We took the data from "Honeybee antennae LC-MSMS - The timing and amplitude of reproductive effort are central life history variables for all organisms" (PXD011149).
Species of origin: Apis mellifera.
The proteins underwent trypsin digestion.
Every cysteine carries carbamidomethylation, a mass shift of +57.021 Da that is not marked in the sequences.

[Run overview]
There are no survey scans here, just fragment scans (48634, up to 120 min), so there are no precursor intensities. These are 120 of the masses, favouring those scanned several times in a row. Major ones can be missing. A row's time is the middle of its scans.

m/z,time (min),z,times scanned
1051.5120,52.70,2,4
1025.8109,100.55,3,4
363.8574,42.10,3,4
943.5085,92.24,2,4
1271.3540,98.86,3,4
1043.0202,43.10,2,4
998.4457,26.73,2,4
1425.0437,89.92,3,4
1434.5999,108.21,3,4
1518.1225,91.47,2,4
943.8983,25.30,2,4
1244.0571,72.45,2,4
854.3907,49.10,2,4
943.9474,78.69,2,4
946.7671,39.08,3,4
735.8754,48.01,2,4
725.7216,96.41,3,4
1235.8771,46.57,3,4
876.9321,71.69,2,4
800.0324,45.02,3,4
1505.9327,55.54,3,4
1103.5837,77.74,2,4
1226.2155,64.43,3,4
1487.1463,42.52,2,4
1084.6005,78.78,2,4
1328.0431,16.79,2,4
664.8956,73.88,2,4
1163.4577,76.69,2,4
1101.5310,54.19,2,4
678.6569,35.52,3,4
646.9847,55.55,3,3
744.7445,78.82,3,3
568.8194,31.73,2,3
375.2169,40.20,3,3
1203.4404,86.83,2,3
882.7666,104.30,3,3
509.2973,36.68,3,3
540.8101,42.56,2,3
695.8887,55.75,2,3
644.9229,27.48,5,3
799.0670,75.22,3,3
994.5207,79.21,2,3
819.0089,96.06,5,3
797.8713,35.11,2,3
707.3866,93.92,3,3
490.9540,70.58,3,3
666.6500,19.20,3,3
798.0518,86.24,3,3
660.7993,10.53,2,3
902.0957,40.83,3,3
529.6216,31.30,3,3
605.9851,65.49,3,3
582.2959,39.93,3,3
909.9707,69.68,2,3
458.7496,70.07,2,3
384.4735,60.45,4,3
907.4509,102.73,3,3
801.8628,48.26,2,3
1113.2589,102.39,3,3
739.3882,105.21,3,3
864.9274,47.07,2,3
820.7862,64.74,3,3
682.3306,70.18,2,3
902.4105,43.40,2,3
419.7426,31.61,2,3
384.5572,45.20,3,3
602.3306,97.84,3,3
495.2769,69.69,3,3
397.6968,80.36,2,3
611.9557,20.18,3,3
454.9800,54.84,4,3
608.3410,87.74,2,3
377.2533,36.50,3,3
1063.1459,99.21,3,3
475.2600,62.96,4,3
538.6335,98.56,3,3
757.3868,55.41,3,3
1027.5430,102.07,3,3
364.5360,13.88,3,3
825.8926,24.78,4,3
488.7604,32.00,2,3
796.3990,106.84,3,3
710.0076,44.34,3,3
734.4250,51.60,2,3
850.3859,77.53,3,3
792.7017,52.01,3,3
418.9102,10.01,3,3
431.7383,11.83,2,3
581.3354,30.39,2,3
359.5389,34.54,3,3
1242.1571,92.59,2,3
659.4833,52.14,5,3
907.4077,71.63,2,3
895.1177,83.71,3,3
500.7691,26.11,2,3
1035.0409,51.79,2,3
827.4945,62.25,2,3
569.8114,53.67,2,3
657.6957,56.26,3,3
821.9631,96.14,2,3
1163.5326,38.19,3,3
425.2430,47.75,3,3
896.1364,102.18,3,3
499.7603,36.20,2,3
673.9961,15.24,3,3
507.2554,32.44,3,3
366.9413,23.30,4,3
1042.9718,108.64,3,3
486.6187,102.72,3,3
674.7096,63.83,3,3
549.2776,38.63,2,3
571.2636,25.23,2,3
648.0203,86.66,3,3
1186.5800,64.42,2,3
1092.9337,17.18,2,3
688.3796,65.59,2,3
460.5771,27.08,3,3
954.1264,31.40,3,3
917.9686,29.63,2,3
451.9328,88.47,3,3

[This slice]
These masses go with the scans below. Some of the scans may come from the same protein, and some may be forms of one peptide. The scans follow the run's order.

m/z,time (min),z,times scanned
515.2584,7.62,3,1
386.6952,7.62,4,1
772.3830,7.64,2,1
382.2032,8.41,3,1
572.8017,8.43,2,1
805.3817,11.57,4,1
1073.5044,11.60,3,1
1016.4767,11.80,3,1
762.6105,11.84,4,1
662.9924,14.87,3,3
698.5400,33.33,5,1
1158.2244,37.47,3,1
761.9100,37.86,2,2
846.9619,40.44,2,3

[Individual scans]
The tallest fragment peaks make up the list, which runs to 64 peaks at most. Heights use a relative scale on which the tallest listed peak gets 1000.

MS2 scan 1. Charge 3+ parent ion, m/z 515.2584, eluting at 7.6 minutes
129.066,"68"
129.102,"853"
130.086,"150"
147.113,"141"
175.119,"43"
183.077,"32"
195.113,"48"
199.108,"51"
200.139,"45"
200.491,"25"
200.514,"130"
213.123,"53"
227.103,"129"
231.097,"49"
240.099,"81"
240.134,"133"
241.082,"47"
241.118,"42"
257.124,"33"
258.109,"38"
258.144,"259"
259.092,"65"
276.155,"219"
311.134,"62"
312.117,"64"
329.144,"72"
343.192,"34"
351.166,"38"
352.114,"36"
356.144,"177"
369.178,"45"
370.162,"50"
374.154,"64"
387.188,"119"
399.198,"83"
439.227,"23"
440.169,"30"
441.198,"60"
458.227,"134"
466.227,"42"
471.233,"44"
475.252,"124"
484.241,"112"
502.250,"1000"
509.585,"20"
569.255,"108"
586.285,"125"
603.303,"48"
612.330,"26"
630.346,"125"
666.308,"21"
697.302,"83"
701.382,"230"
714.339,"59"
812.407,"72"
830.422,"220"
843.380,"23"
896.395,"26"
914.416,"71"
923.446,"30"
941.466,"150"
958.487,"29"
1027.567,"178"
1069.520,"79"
Sequence: KEEAQQEAKPEEK - almost certain
From: Neurofilament heavy polypeptide (LOC725960, A0A7M7FZR7)
Assignments: 502.250: y4 | 129.102: y1-H2O | 258.144: b2 | 701.382: y6 | 830.422: y7 | 276.155: y2 | 356.144: PEE internal | 941.466: y8-NH3 | 130.086: y1-NH3 | 147.113: y1 | 458.227: b4 | 240.134: b2-H2O | 227.103: PE internal | 586.285: b5 | 630.346: y5 | 387.188: b3 | 484.241: y4-H2O | 569.255: b5-NH3 | 240.099: QE-H2O internal | 1069.520: y9-NH3 | 329.144: EAQ internal | 812.407: y7-H2O | 914.416: b8 | 259.092: EE internal | 311.134: EAQ-H2O internal | 441.198: b4-NH3 | 714.339: b6 | 199.108: PE-CO internal | 370.162: b3-NH3 | 231.097: EE-CO internal | 241.082: EE-H2O internal | 200.139: AK internal | 369.178: b3-H2O | 471.233: y8-NH3 2+ | 241.118: b2-NH3 | 258.109: QE internal | 257.124: QQ internal | 958.487: y8 | 612.330: y5-H2O | 843.380: b7 | 509.585: parent-NH3 3+

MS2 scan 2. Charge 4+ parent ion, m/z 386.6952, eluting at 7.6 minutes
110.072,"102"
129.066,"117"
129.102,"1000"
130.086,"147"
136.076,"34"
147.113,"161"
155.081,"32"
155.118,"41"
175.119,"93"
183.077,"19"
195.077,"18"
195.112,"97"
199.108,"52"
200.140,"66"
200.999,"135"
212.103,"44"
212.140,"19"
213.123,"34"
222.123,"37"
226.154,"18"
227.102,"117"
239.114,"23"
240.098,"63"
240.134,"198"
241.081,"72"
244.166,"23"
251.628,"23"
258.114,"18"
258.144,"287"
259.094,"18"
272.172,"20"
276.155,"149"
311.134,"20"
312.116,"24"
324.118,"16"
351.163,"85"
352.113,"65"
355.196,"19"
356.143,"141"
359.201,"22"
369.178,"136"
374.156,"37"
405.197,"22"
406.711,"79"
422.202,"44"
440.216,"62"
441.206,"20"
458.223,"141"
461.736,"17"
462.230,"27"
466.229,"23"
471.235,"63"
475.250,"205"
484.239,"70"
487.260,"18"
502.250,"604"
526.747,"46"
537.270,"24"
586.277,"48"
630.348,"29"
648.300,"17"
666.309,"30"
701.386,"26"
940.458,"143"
The same neutral mass as scan 1, at another charge and at about the same time. Shared peaks include scan 1's b2, b4, b5, y1, y2, y4, y5 and y6.
Sequence: KEEAQQEAKPEEK - almost certain
From: Neurofilament heavy polypeptide (LOC725960, A0A7M7FZR7)
Assignments: 129.102: y1-H2O | 502.250: y4 | 258.144: b2 | 240.134: b2-H2O | 147.113: y1 | 276.155: y2 | 130.086: y1-NH3 | 458.223: b4 | 356.143: PEE internal | 369.178: b3-H2O | 227.102: PE internal | 406.711: y7-H2O 2+ | 241.081: EE-H2O internal | 484.239: y4-H2O | 200.140: AK internal | 471.235: y8-NH3 2+ | 440.216: b4-H2O | 199.108: PE-CO internal | 586.277: b5 | 630.348: y5 | 701.386: y6 | 251.628: y4 2+ | 405.197: y3 | 355.196: KPE internal | 226.154: KP internal | 259.094: EE internal

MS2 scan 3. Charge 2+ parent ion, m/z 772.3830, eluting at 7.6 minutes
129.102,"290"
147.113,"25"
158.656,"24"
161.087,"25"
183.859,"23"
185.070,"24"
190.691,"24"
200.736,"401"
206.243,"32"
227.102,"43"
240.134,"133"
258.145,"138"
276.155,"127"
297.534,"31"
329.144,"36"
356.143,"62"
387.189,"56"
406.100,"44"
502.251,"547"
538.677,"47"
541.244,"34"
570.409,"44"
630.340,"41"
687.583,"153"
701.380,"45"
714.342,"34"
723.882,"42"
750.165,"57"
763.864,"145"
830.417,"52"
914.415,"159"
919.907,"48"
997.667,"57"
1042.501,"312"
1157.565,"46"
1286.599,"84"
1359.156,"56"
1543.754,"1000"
Same neutral mass as scan 2, at another charge and at about the same time. Shared peaks include that scan's b2, y1, y2, y4, y5 and y6.
Sequence: KEEAQQEAKPEEK - almost certain
From: Neurofilament heavy polypeptide (LOC725960, A0A7M7FZR7)
Assignments: 1543.754: parent | 502.251: y4 | 1042.501: b9 | 129.102: y1-H2O | 914.415: b8 | 763.864: parent-NH3 2+ | 258.145: b2 | 240.134: b2-H2O | 276.155: y2 | 1286.599: y11 | 356.143: PEE internal | 387.189: b3 | 830.417: y7 | 1157.565: y10 | 701.380: y6 | 227.102: PE internal | 630.340: y5 | 329.144: EAQ internal | 714.342: b6 | 147.113: y1

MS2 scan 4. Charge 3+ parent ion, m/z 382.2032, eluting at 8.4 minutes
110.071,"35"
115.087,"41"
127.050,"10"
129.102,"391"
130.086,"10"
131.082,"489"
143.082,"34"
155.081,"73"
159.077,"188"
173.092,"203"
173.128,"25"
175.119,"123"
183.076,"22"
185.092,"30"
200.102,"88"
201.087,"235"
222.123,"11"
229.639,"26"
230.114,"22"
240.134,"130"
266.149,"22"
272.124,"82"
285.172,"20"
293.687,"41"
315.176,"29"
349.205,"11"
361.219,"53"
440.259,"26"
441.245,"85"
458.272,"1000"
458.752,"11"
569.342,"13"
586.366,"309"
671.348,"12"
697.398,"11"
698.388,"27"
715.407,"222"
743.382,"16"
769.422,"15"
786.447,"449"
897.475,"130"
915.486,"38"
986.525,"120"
Sequence: SAAEAEKPSVR - almost certain
From: Neurofilament heavy polypeptide (LOC725960, A0A7M7FZR7)
Assignments: 458.272: y4 | 131.082: a2 | 786.447: y7 | 586.366: y5 | 201.087: AE internal | 715.407: y6 | 173.092: AE-CO internal | 159.077: b2 | 897.475: y8-H2O | 175.119: y1 | 986.525: y9 | 441.245: y4-NH3 | 272.124: AAE internal | 361.219: y3 | 115.087: AA-CO internal | 293.687: y5 2+ | 915.486: y8 | 143.082: AA internal | 185.092: PS internal | 698.388: y6-NH3 | 440.259: y4-H2O | 229.639: y4 2+ | 183.076: AE-H2O internal | 230.114: b3 | 285.172: y5-NH3 2+ | 769.422: y7-NH3 | 569.342: y5-NH3 | 349.205: y6-H2O 2+ | 697.398: y6-H2O

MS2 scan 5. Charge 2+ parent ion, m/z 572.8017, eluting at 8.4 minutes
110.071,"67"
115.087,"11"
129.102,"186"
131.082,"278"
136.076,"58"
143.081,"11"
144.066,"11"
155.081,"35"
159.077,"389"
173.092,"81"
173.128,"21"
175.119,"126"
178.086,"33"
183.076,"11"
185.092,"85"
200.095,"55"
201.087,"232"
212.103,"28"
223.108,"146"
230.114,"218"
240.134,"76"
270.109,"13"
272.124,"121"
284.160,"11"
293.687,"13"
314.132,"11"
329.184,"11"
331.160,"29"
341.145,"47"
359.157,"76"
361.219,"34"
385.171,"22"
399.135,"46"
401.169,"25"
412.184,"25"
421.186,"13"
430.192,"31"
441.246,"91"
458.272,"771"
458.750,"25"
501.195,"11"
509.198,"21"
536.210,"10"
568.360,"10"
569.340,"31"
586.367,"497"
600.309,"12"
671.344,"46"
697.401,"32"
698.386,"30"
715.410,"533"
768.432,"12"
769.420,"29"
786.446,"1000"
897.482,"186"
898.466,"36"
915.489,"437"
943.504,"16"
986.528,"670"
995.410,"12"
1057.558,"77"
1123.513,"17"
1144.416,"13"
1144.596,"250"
Same neutral mass as scan 4, in a different charge state and at about the same time. The peaks in common include that scan's y3, y4, y5, y5 2+, y6, y7, y8 and y9.
Sequence: SAAEAEKPSVR - almost certain
From: Neurofilament heavy polypeptide (LOC725960, A0A7M7FZR7)
Assignments: 786.446: y7 | 458.272: y4 | 986.528: y9 | 715.410: y6 | 586.367: y5 | 915.489: y8 | 159.077: b2 | 131.082: a2 | 1144.596: parent | 201.087: AE internal | 230.114: b3 | 897.482: y8-H2O | 175.119: y1 | 272.124: AAE internal | 441.246: y4-NH3 | 185.092: PS internal | 173.092: AE-CO internal | 1057.558: y10 | 359.157: b4 | 341.145: b4-H2O | 898.466: y8-NH3 | 361.219: y3 | 697.401: y6-H2O | 569.340: y5-NH3 | 430.192: b5 | 698.386: y6-NH3 | 769.420: y7-NH3 | 331.160: a4 | 212.103: b3-H2O | 401.169: AEAE internal | 412.184: b5-H2O | 293.687: y5 2+ | 768.432: y7-H2O | 115.087: AA-CO internal | 284.160: PSV internal | 183.076: AE-H2O internal | 329.184: AEK internal | 143.081: AA internal | 568.360: y5-H2O

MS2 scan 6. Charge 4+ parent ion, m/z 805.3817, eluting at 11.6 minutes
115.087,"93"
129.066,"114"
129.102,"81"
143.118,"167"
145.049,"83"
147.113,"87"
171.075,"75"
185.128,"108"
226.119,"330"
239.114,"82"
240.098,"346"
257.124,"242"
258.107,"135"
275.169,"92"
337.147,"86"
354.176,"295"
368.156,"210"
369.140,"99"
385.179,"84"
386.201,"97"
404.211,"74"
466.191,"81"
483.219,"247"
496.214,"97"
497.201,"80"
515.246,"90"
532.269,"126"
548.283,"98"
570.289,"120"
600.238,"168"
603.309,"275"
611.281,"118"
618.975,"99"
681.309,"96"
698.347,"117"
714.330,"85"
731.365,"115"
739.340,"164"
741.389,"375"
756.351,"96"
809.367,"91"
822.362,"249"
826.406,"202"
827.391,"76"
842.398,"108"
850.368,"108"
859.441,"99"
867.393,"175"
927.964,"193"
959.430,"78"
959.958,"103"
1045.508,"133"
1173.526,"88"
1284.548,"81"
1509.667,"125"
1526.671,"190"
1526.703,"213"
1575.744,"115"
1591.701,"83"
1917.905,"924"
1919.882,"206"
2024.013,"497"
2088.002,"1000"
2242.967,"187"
Sequence: LAEQQQQPQQEQQQPQQEGQQQAQEQK - almost certain
From: Neurofilament heavy polypeptide (LOC725960, A0A7M7FZR7)
Assignments: 1917.905: b16 | 354.176: QQP internal | 603.309: y5 | 483.219: PQQE internal | 1526.703: y13 | 826.406: b7 | 739.340: PQQEQQ internal | 532.269: y4 | 570.289: b5 | 611.281: PQQEQ internal | 698.347: b6 | 731.365: y6 | 842.398: y7-NH3 | 185.128: b2 | 386.201: y3-H2O | 275.169: y2 | 809.367: b7-NH3 | 515.246: y4-NH3 | 147.113: y1 | 129.102: y1-H2O | 404.211: y3

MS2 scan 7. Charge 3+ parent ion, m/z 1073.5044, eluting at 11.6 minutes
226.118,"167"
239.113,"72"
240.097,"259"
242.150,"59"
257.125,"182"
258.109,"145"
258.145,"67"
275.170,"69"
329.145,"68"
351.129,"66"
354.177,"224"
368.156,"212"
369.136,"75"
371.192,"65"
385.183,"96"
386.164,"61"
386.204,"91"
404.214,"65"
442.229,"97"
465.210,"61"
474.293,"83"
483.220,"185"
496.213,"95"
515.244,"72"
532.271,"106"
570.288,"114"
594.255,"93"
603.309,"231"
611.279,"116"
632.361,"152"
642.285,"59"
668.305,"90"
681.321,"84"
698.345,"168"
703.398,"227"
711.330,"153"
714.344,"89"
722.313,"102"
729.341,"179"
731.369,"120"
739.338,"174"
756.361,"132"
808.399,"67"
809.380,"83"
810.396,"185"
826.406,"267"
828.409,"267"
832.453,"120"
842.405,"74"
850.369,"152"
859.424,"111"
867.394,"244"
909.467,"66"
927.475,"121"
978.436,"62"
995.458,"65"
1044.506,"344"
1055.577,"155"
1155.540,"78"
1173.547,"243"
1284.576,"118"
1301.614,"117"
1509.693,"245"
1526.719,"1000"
Same neutral mass as scan 6, in a different charge state and at about the same time. Shared peaks include scan 6's b6, b7, y2, y3, y4, y5, y6 and y13.
Sequence: LAEQQQQPQQEQQQPQQEGQQQAQEQK - almost certain
From: Neurofilament heavy polypeptide (LOC725960, A0A7M7FZR7)
Assignments: 1526.719: y13 | 1044.506: y9 | 826.406: b7 | 240.097: EQ-H2O internal | 1509.693: y13-NH3 | 1173.547: y10 | 603.309: y5 | 354.177: QQP internal | 368.156: EQQ-H2O internal | 483.220: PQQE internal | 257.125: QQ internal | 739.338: PQQEQQ internal | 698.345: b6 | 226.118: QP internal | 258.109: EQ internal | 731.369: y6 | 1284.576: y11-NH3 | 1301.614: y11 | 611.279: PQQEQ internal | 570.288: b5 | 859.424: y7 | 532.271: y4 | 442.229: b4 | 385.183: QQQ internal | 386.204: y3-H2O | 714.344: y6-NH3 | 681.321: b6-NH3 | 809.380: b7-NH3 | 1155.540: y10-H2O | 842.405: y7-NH3 | 515.244: y4-NH3 | 275.170: y2 | 329.145: AEQ internal | 258.145: y2-NH3 | 808.399: b7-H2O | 404.214: y3 | 386.164: EQQ internal

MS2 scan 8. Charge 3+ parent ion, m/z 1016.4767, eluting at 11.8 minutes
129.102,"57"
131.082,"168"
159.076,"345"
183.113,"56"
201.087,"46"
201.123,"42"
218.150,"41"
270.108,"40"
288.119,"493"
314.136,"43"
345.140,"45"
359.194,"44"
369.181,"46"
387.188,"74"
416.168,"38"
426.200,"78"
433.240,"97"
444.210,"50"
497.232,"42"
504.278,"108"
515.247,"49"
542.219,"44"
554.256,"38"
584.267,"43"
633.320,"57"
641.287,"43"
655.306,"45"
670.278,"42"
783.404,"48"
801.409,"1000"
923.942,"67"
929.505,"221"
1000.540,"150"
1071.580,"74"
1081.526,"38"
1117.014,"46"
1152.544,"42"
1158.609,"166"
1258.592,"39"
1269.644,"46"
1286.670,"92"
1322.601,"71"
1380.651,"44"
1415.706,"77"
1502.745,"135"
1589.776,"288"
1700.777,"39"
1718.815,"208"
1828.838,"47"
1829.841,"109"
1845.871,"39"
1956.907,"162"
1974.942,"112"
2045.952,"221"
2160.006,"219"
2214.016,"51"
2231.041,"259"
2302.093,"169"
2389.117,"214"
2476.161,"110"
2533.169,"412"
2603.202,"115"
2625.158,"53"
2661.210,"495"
Sequence: SAEVGAGSSAANAQQESSEQSAAKPAEASQAK - almost certain
From: a variant or close relative of Neurofilament heavy polypeptide (LOC725960, A0A7M7FZR7)
Assignments: 801.409: y8 | 2661.210: y28 | 288.119: b3 | 2533.169: y26 | 159.076: b2 | 1589.776: y16 | 2231.041: y22 | 929.505: y9 | 2160.006: y21 | 2389.117: y24 | 1718.815: y17 | 2302.093: y23 | 131.082: a2 | 1158.609: y12 | 1956.907: y19-H2O | 1000.540: y10 | 1502.745: y15 | 1974.942: y19 | 2476.161: y25 | 1829.841: y18-NH3 | 504.278: y5 | 433.240: y4 | 1286.670: y13 | 426.200: b5-H2O | 1415.706: y14 | 387.188: b4 | 1071.580: y11 | 1322.601: y28-NH3 2+ | 923.942: y18 2+ | 129.102: y1-H2O | 633.320: y6 | 2214.016: y22-NH3 | 444.210: b5 | 515.247: b6 | 783.404: y8-H2O | 1269.644: y13-NH3 | 369.181: b4-H2O | 201.087: AE internal | 345.140: QES internal | 359.194: a4 | 1380.651: y29 2+ | 641.287: b8-H2O | 584.267: PAEASQ internal | 497.232: b6-H2O | 201.123: y2-NH3 | 218.150: y2 | 270.108: b3-H2O | 554.256: b7-H2O

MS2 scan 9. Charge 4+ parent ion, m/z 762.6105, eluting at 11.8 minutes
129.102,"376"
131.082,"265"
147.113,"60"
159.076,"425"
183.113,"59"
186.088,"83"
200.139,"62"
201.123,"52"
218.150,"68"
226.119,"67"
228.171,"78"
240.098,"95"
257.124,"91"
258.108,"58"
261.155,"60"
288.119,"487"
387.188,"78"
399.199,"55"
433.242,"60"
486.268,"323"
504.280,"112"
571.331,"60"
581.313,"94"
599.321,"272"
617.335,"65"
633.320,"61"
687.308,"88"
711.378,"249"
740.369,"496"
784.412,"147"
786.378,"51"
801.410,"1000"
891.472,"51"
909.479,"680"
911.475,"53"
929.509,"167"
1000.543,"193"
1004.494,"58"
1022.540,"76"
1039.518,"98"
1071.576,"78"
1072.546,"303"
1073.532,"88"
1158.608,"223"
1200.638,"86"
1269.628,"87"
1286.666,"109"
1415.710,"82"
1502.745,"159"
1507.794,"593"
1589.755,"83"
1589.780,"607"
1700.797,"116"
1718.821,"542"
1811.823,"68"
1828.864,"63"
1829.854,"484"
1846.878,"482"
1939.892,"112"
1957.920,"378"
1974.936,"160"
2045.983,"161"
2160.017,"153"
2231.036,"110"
Same neutral mass as scan 8, at another charge and at about the same time. Recurring here: that scan's y13, y14, y15, y16, y17, y19, y21 and y22.
Sequence: SAEVGAGSSAANAQQESSEQSAAKPAEASQAK - almost certain
From: a variant or close relative of Neurofilament heavy polypeptide (LOC725960, A0A7M7FZR7)
Assignments: 801.410: y8 | 1589.780: y16 | 1718.821: y17 | 288.119: b3 | 1829.854: y18-NH3 | 1846.878: y18 | 159.076: b2 | 1957.920: y19-NH3 | 129.102: y1-H2O | 486.268: y5-H2O | 131.082: a2 | 1158.608: y12 | 1000.543: y10 | 929.509: y9 | 2045.983: y20 | 1974.936: y19 | 1502.745: y15 | 2160.017: y21 | 1700.797: y17-H2O | 504.280: y5 | 2231.036: y22 | 1286.666: y13 | 240.098: QE-H2O internal | 257.124: QQ internal | 186.088: AN internal | 1415.710: y14 | 387.188: b4 | 1071.576: y11 | 218.150: y2 | 1828.864: y18-H2O | 200.139: y2-H2O | 633.320: y6 | 147.113: y1 | 433.242: y4 | 258.108: QE internal | 201.123: y2-NH3
Further peaks fit a co-eluting peptide: EPVKYPTPQPQNK (2+, m/z 763.40): 261.155: y2 | 711.378: y6 | 909.479: y8 | 1072.546: y9 | 1200.638: y10

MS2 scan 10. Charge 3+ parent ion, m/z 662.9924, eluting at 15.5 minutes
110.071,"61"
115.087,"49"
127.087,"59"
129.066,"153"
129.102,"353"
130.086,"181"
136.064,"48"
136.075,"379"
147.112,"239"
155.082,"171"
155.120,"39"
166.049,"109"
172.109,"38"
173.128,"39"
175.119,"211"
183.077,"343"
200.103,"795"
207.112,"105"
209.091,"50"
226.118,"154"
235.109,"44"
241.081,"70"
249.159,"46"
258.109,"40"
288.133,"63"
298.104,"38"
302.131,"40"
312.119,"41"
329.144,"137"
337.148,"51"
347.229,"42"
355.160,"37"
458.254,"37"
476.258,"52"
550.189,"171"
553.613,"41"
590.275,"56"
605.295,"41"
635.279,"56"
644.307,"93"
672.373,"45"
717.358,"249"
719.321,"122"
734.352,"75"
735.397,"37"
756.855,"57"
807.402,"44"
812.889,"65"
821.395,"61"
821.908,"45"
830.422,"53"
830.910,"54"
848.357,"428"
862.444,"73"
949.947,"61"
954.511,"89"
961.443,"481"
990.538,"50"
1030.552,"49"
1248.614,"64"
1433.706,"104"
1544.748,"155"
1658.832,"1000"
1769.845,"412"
Sequence: AQEPQGQEEKKEEESLK - almost certain
From: Neurofilament heavy polypeptide (LOC725960, A0A7M7FZR7)
Assignments: 1658.832: y14 | 200.103: b2 | 1769.845: y15-H2O | 129.102: y1-H2O | 183.077: b2-NH3 | 717.358: y12 2+ | 147.112: y1 | 130.086: y1-NH3 | 1544.748: y13-NH3 | 226.118: PQ internal | 329.144: b3 | 1433.706: y12 | 734.352: y6 | 862.444: y7 | 1248.614: y10 | 821.395: y14-NH3 2+ | 949.947: y16-NH3 2+ | 337.148: QEP-H2O internal | 990.538: y8 | 347.229: y3 | 312.119: b3-NH3 | 553.613: y14 3+ | 258.109: QE internal | 172.109: a2 | 458.254: y4-H2O | 355.160: QEP internal

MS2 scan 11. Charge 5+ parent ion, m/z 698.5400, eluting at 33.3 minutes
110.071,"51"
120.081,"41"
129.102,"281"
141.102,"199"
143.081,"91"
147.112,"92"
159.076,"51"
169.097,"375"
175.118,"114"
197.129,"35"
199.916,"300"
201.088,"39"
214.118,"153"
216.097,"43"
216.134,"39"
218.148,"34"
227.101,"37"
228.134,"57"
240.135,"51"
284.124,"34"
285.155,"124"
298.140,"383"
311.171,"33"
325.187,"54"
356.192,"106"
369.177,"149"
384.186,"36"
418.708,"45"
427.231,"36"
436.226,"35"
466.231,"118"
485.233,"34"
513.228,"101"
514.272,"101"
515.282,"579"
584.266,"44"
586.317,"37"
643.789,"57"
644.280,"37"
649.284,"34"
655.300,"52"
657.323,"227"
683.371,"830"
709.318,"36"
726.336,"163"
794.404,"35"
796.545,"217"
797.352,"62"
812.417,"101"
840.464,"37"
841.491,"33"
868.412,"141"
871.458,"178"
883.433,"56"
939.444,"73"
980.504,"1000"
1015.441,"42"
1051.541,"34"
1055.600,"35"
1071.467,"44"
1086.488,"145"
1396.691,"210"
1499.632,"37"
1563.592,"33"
Sequence: SASKPDAPM(ox)NAEAAAAPASQEAAAAAAAPAEPAPAEAK - highly likely
From: Neurofilament heavy polypeptide (LOC725960, A0A7M7FZR7)
Assignments: 980.504: y10 | 683.371: y7 | 515.282: y5 | 298.140: PAE internal | 169.097: AP internal | 129.102: y1-H2O | 657.323: b7 | 141.102: AP-CO internal | 214.118: AAA internal | 369.177: b8-NH3 2+ | 1086.488: b11 | 285.155: AAAA internal | 466.231: PAEPA internal | 356.192: b4-H2O | 513.228: PASQE internal | 812.417: y8 | 147.112: y1 | 143.081: AA internal | 643.789: b13 2+ | 159.076: b2 | 240.135: AAP internal | 584.266: PASQEA internal | 216.097: SQ internal | 1015.441: b10 | 216.134: SK internal | 201.088: AE internal | 586.317: y6 | 227.101: EP internal | 384.186: PASQ internal | 794.404: y8-H2O | 284.124: PDA internal | 1051.541: y11 | 218.148: y2 | 311.171: AAAP internal

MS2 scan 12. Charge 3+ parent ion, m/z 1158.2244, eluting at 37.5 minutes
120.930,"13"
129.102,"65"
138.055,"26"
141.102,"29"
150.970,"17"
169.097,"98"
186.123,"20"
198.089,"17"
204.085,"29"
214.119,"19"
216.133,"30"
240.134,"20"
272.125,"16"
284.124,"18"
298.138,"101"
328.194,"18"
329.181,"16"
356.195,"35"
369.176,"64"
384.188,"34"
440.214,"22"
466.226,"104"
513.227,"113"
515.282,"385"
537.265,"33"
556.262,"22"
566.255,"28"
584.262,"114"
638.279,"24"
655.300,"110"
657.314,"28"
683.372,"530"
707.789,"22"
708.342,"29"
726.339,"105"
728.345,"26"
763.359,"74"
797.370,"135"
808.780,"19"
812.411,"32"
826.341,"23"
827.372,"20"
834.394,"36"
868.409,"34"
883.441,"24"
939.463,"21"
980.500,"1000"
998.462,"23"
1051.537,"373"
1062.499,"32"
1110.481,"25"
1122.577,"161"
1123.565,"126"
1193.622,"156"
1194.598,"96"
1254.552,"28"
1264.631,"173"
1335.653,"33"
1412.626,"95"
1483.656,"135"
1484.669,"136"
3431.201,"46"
Compared with scan 11, this peptide measures about 16.01 Da lighter. The peaks in common include that scan's b7, y5, y7, y8, y10 and y11.
Sequence: SASKPDAPMNAEAAAAPASQEAAAAAAAPAEPAPAEAK - highly likely
From: Neurofilament heavy polypeptide (LOC725960, A0A7M7FZR7)
Assignments: 980.500: y10 | 683.372: y7 | 515.282: y5 | 1051.537: y11 | 1264.631: y14 | 1122.577: y12 | 1193.622: y13 | 1484.669: b16 isotope | 1483.656: b16 | 584.262: PASQEA internal | 513.227: PASQE internal | 466.226: PAEPA internal | 298.138: PAE internal | 169.097: AP internal | 1412.626: b15 | 129.102: y1-H2O | 369.176: b8-NH3 2+ | 356.195: b4-H2O | 384.188: PASQ internal | 537.265: PAPAEA internal | 812.411: y8 | 216.133: SK internal | 141.102: AP-CO internal | 657.314: b7 | 883.441: y9 | 998.462: b21 2+ | 240.134: AAP internal | 214.119: AAA internal | 284.124: PDA internal | 272.125: AEA internal | 329.181: y3-H2O

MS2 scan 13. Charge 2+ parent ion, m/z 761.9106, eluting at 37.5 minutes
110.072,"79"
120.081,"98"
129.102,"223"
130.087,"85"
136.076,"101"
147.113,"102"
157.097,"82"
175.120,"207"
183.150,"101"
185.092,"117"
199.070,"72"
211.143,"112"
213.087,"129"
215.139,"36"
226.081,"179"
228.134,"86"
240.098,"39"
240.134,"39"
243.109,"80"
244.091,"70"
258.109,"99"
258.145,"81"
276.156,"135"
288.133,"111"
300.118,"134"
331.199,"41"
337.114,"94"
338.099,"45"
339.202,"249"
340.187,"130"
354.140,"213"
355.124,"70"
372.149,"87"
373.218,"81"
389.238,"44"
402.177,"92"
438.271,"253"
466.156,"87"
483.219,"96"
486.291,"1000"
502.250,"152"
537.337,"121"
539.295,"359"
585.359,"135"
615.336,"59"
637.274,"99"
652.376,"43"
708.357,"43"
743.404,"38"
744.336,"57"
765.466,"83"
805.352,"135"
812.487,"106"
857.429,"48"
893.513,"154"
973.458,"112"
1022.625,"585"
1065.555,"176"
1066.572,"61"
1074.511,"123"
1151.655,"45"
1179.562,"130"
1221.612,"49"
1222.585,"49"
Sequence: ENQEPLQVVPLEK - almost certain
From: Neurofilament heavy polypeptide (LOC725960, A0A7M7FZR7)
Assignments: 486.291: y4 | 1022.625: y9 | 438.271: PLQV internal | 339.202: PLQ internal | 129.102: y1-H2O | 354.140: b3-H2O | 226.081: b2-H2O | 276.156: y2 | 585.359: y5 | 340.187: EPL internal | 537.337: PLQVV internal | 812.487: y7 | 147.113: y1 | 372.149: b3 | 130.087: y1-NH3 | 258.145: y2-H2O | 355.124: b3-NH3 | 244.091: b2 | 1151.655: y10 | 389.238: y3

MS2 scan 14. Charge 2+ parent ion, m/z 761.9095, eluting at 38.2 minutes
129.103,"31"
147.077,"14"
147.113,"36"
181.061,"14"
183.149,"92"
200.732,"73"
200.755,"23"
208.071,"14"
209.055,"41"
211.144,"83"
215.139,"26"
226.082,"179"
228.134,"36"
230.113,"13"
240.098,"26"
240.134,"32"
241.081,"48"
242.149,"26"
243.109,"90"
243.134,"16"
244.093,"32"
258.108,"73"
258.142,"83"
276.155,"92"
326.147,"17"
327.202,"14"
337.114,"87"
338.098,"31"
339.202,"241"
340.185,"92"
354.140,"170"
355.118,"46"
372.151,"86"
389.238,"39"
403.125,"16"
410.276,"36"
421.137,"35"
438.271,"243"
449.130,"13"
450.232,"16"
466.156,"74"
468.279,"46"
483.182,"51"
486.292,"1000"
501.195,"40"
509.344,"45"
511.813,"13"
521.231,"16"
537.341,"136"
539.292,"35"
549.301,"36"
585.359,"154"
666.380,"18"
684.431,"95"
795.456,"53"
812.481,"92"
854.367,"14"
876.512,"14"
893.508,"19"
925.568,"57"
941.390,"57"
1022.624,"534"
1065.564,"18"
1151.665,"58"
Same precursor as scan 13. The peaks in common include that scan's y1, y2, y3, y4, y5, y7, y9 and y10.
Sequence: ENQEPLQVVPLEK - almost certain
From: Neurofilament heavy polypeptide (LOC725960, A0A7M7FZR7)
Assignments: 486.292: y4 | 1022.624: y9 | 438.271: PLQV internal | 339.202: PLQ internal | 226.082: b2-H2O | 354.140: b3-H2O | 585.359: y5 | 537.341: PLQVV internal | 684.431: y6 | 276.155: y2 | 812.481: y7 | 340.185: EPL internal | 183.149: PL-CO internal | 243.109: NQ internal | 372.151: b3 | 211.144: PL internal | 258.142: y2-H2O | 258.108: QE internal | 1151.665: y10 | 925.568: y8 | 795.456: y7-NH3 | 483.182: b4-H2O | 468.279: y4-H2O | 501.195: b4 | 389.238: y3 | 147.113: y1 | 228.134: QV internal | 244.093: b2 | 129.103: y1-H2O | 215.139: LE-CO internal | 240.098: QE-H2O internal | 242.149: LQ internal | 243.134: LE internal | 327.202: QVV internal | 230.113: QE-CO internal | 511.813: y9 2+

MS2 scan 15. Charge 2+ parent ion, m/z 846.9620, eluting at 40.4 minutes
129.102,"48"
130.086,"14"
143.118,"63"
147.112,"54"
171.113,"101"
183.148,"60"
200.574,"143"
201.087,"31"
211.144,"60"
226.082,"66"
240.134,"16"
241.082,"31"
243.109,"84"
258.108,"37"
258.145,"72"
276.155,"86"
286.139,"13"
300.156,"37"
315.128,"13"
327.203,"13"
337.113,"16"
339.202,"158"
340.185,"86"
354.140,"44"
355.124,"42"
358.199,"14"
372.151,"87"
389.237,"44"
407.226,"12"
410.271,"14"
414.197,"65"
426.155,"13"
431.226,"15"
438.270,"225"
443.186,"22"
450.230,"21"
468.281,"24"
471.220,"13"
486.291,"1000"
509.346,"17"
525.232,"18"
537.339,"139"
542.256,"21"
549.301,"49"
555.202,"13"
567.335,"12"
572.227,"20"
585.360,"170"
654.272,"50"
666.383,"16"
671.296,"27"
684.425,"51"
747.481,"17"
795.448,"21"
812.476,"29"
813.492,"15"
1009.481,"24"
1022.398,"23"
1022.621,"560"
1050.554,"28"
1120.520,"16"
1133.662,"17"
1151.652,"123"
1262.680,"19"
Compared with scan 13, the neutral mass is about 170.10 Da heavier. Recurring here: scan 13's y1, y2, y3, y4, y5, y7, y9 and y10. Shifted by that mass: scan 13's b2 to 414.197 (b4 here), b3 to 542.256 (b5 here).
Sequence: VAENQEPLQVVPLEK - almost certain
From: Neurofilament heavy polypeptide (LOC725960, A0A7M7FZR7)
Assignments: 486.291: y4 | 1022.621: y9 | 438.270: PLQV internal | 585.360: y5 | 339.202: PLQ internal | 537.339: PLQVV internal | 1151.652: y10 | 171.113: b2 | 372.151: ENQ internal | 276.155: y2 | 340.185: EPL internal | 243.109: NQ internal | 258.145: y2-H2O | 414.197: b4 | 143.118: a2 | 211.144: PL internal | 183.148: PL-CO internal | 147.112: y1 | 684.425: y6 | 654.272: b6-NH3 | 129.102: y1-H2O | 354.140: ENQ-H2O internal | 389.237: y3 | 258.108: QE internal | 300.156: b3 | 201.087: AE internal | 812.476: y7 | 671.296: b6 | 468.281: y4-H2O | 1009.481: b9 | 443.186: AENQ internal | 542.256: b5 | 795.448: y7-NH3 | 1262.680: y11-NH3 | 525.232: b5-NH3 | 1133.662: y10-H2O | 130.086: y1-NH3 | 327.203: QVV internal | 315.128: AEN internal | 567.335: y10-H2O 2+

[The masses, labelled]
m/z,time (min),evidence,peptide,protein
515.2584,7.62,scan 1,KEEAQQEAKPEEK,Neurofilament heavy polypeptide (A0A7M7FZR7)
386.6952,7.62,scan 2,KEEAQQEAKPEEK,Neurofilament heavy polypeptide (A0A7M7FZR7)
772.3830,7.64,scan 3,KEEAQQEAKPEEK,Neurofilament heavy polypeptide (A0A7M7FZR7)
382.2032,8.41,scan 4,SAAEAEKPSVR,Neurofilament heavy polypeptide (A0A7M7FZR7)
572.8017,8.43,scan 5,SAAEAEKPSVR,Neurofilament heavy polypeptide (A0A7M7FZR7)
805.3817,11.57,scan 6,LAEQQQQPQQEQQQPQQEGQQQAQEQK,Neurofilament heavy polypeptide (A0A7M7FZR7)
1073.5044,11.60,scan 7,LAEQQQQPQQEQQQPQQEGQQQAQEQK,Neurofilament heavy polypeptide (A0A7M7FZR7)
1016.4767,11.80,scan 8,SAEVGAGSSAANAQQESSEQSAAKPAEASQAK,a variant or close relative of Neurofilament heavy polypeptide (A0A7M7FZR7)
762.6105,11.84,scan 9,SAEVGAGSSAANAQQESSEQSAAKPAEASQAK,a variant or close relative of Neurofilament heavy polypeptide (A0A7M7FZR7)
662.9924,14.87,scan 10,AQEPQGQEEKKEEESLK,Neurofilament heavy polypeptide (A0A7M7FZR7)
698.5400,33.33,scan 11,SASKPDAPM(ox)NAEAAAAPASQEAAAAAAAPAEPAPAEAK,Neurofilament heavy polypeptide (A0A7M7FZR7)
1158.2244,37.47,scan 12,SASKPDAPMNAEAAAAPASQEAAAAAAAPAEPAPAEAK,Neurofilament heavy polypeptide (A0A7M7FZR7)
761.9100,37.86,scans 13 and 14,ENQEPLQVVPLEK,Neurofilament heavy polypeptide (A0A7M7FZR7)
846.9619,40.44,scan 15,VAENQEPLQVVPLEK,Neurofilament heavy polypeptide (A0A7M7FZR7)

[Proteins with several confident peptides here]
- Scans 1, 2, 3, 4, 5, 6, 7, 8, 9, 10, 11, 12, 13, 14 and 15: 8 peptides of Neurofilament heavy polypeptide (LOC725960, A0A7M7FZR7) or of its close relatives.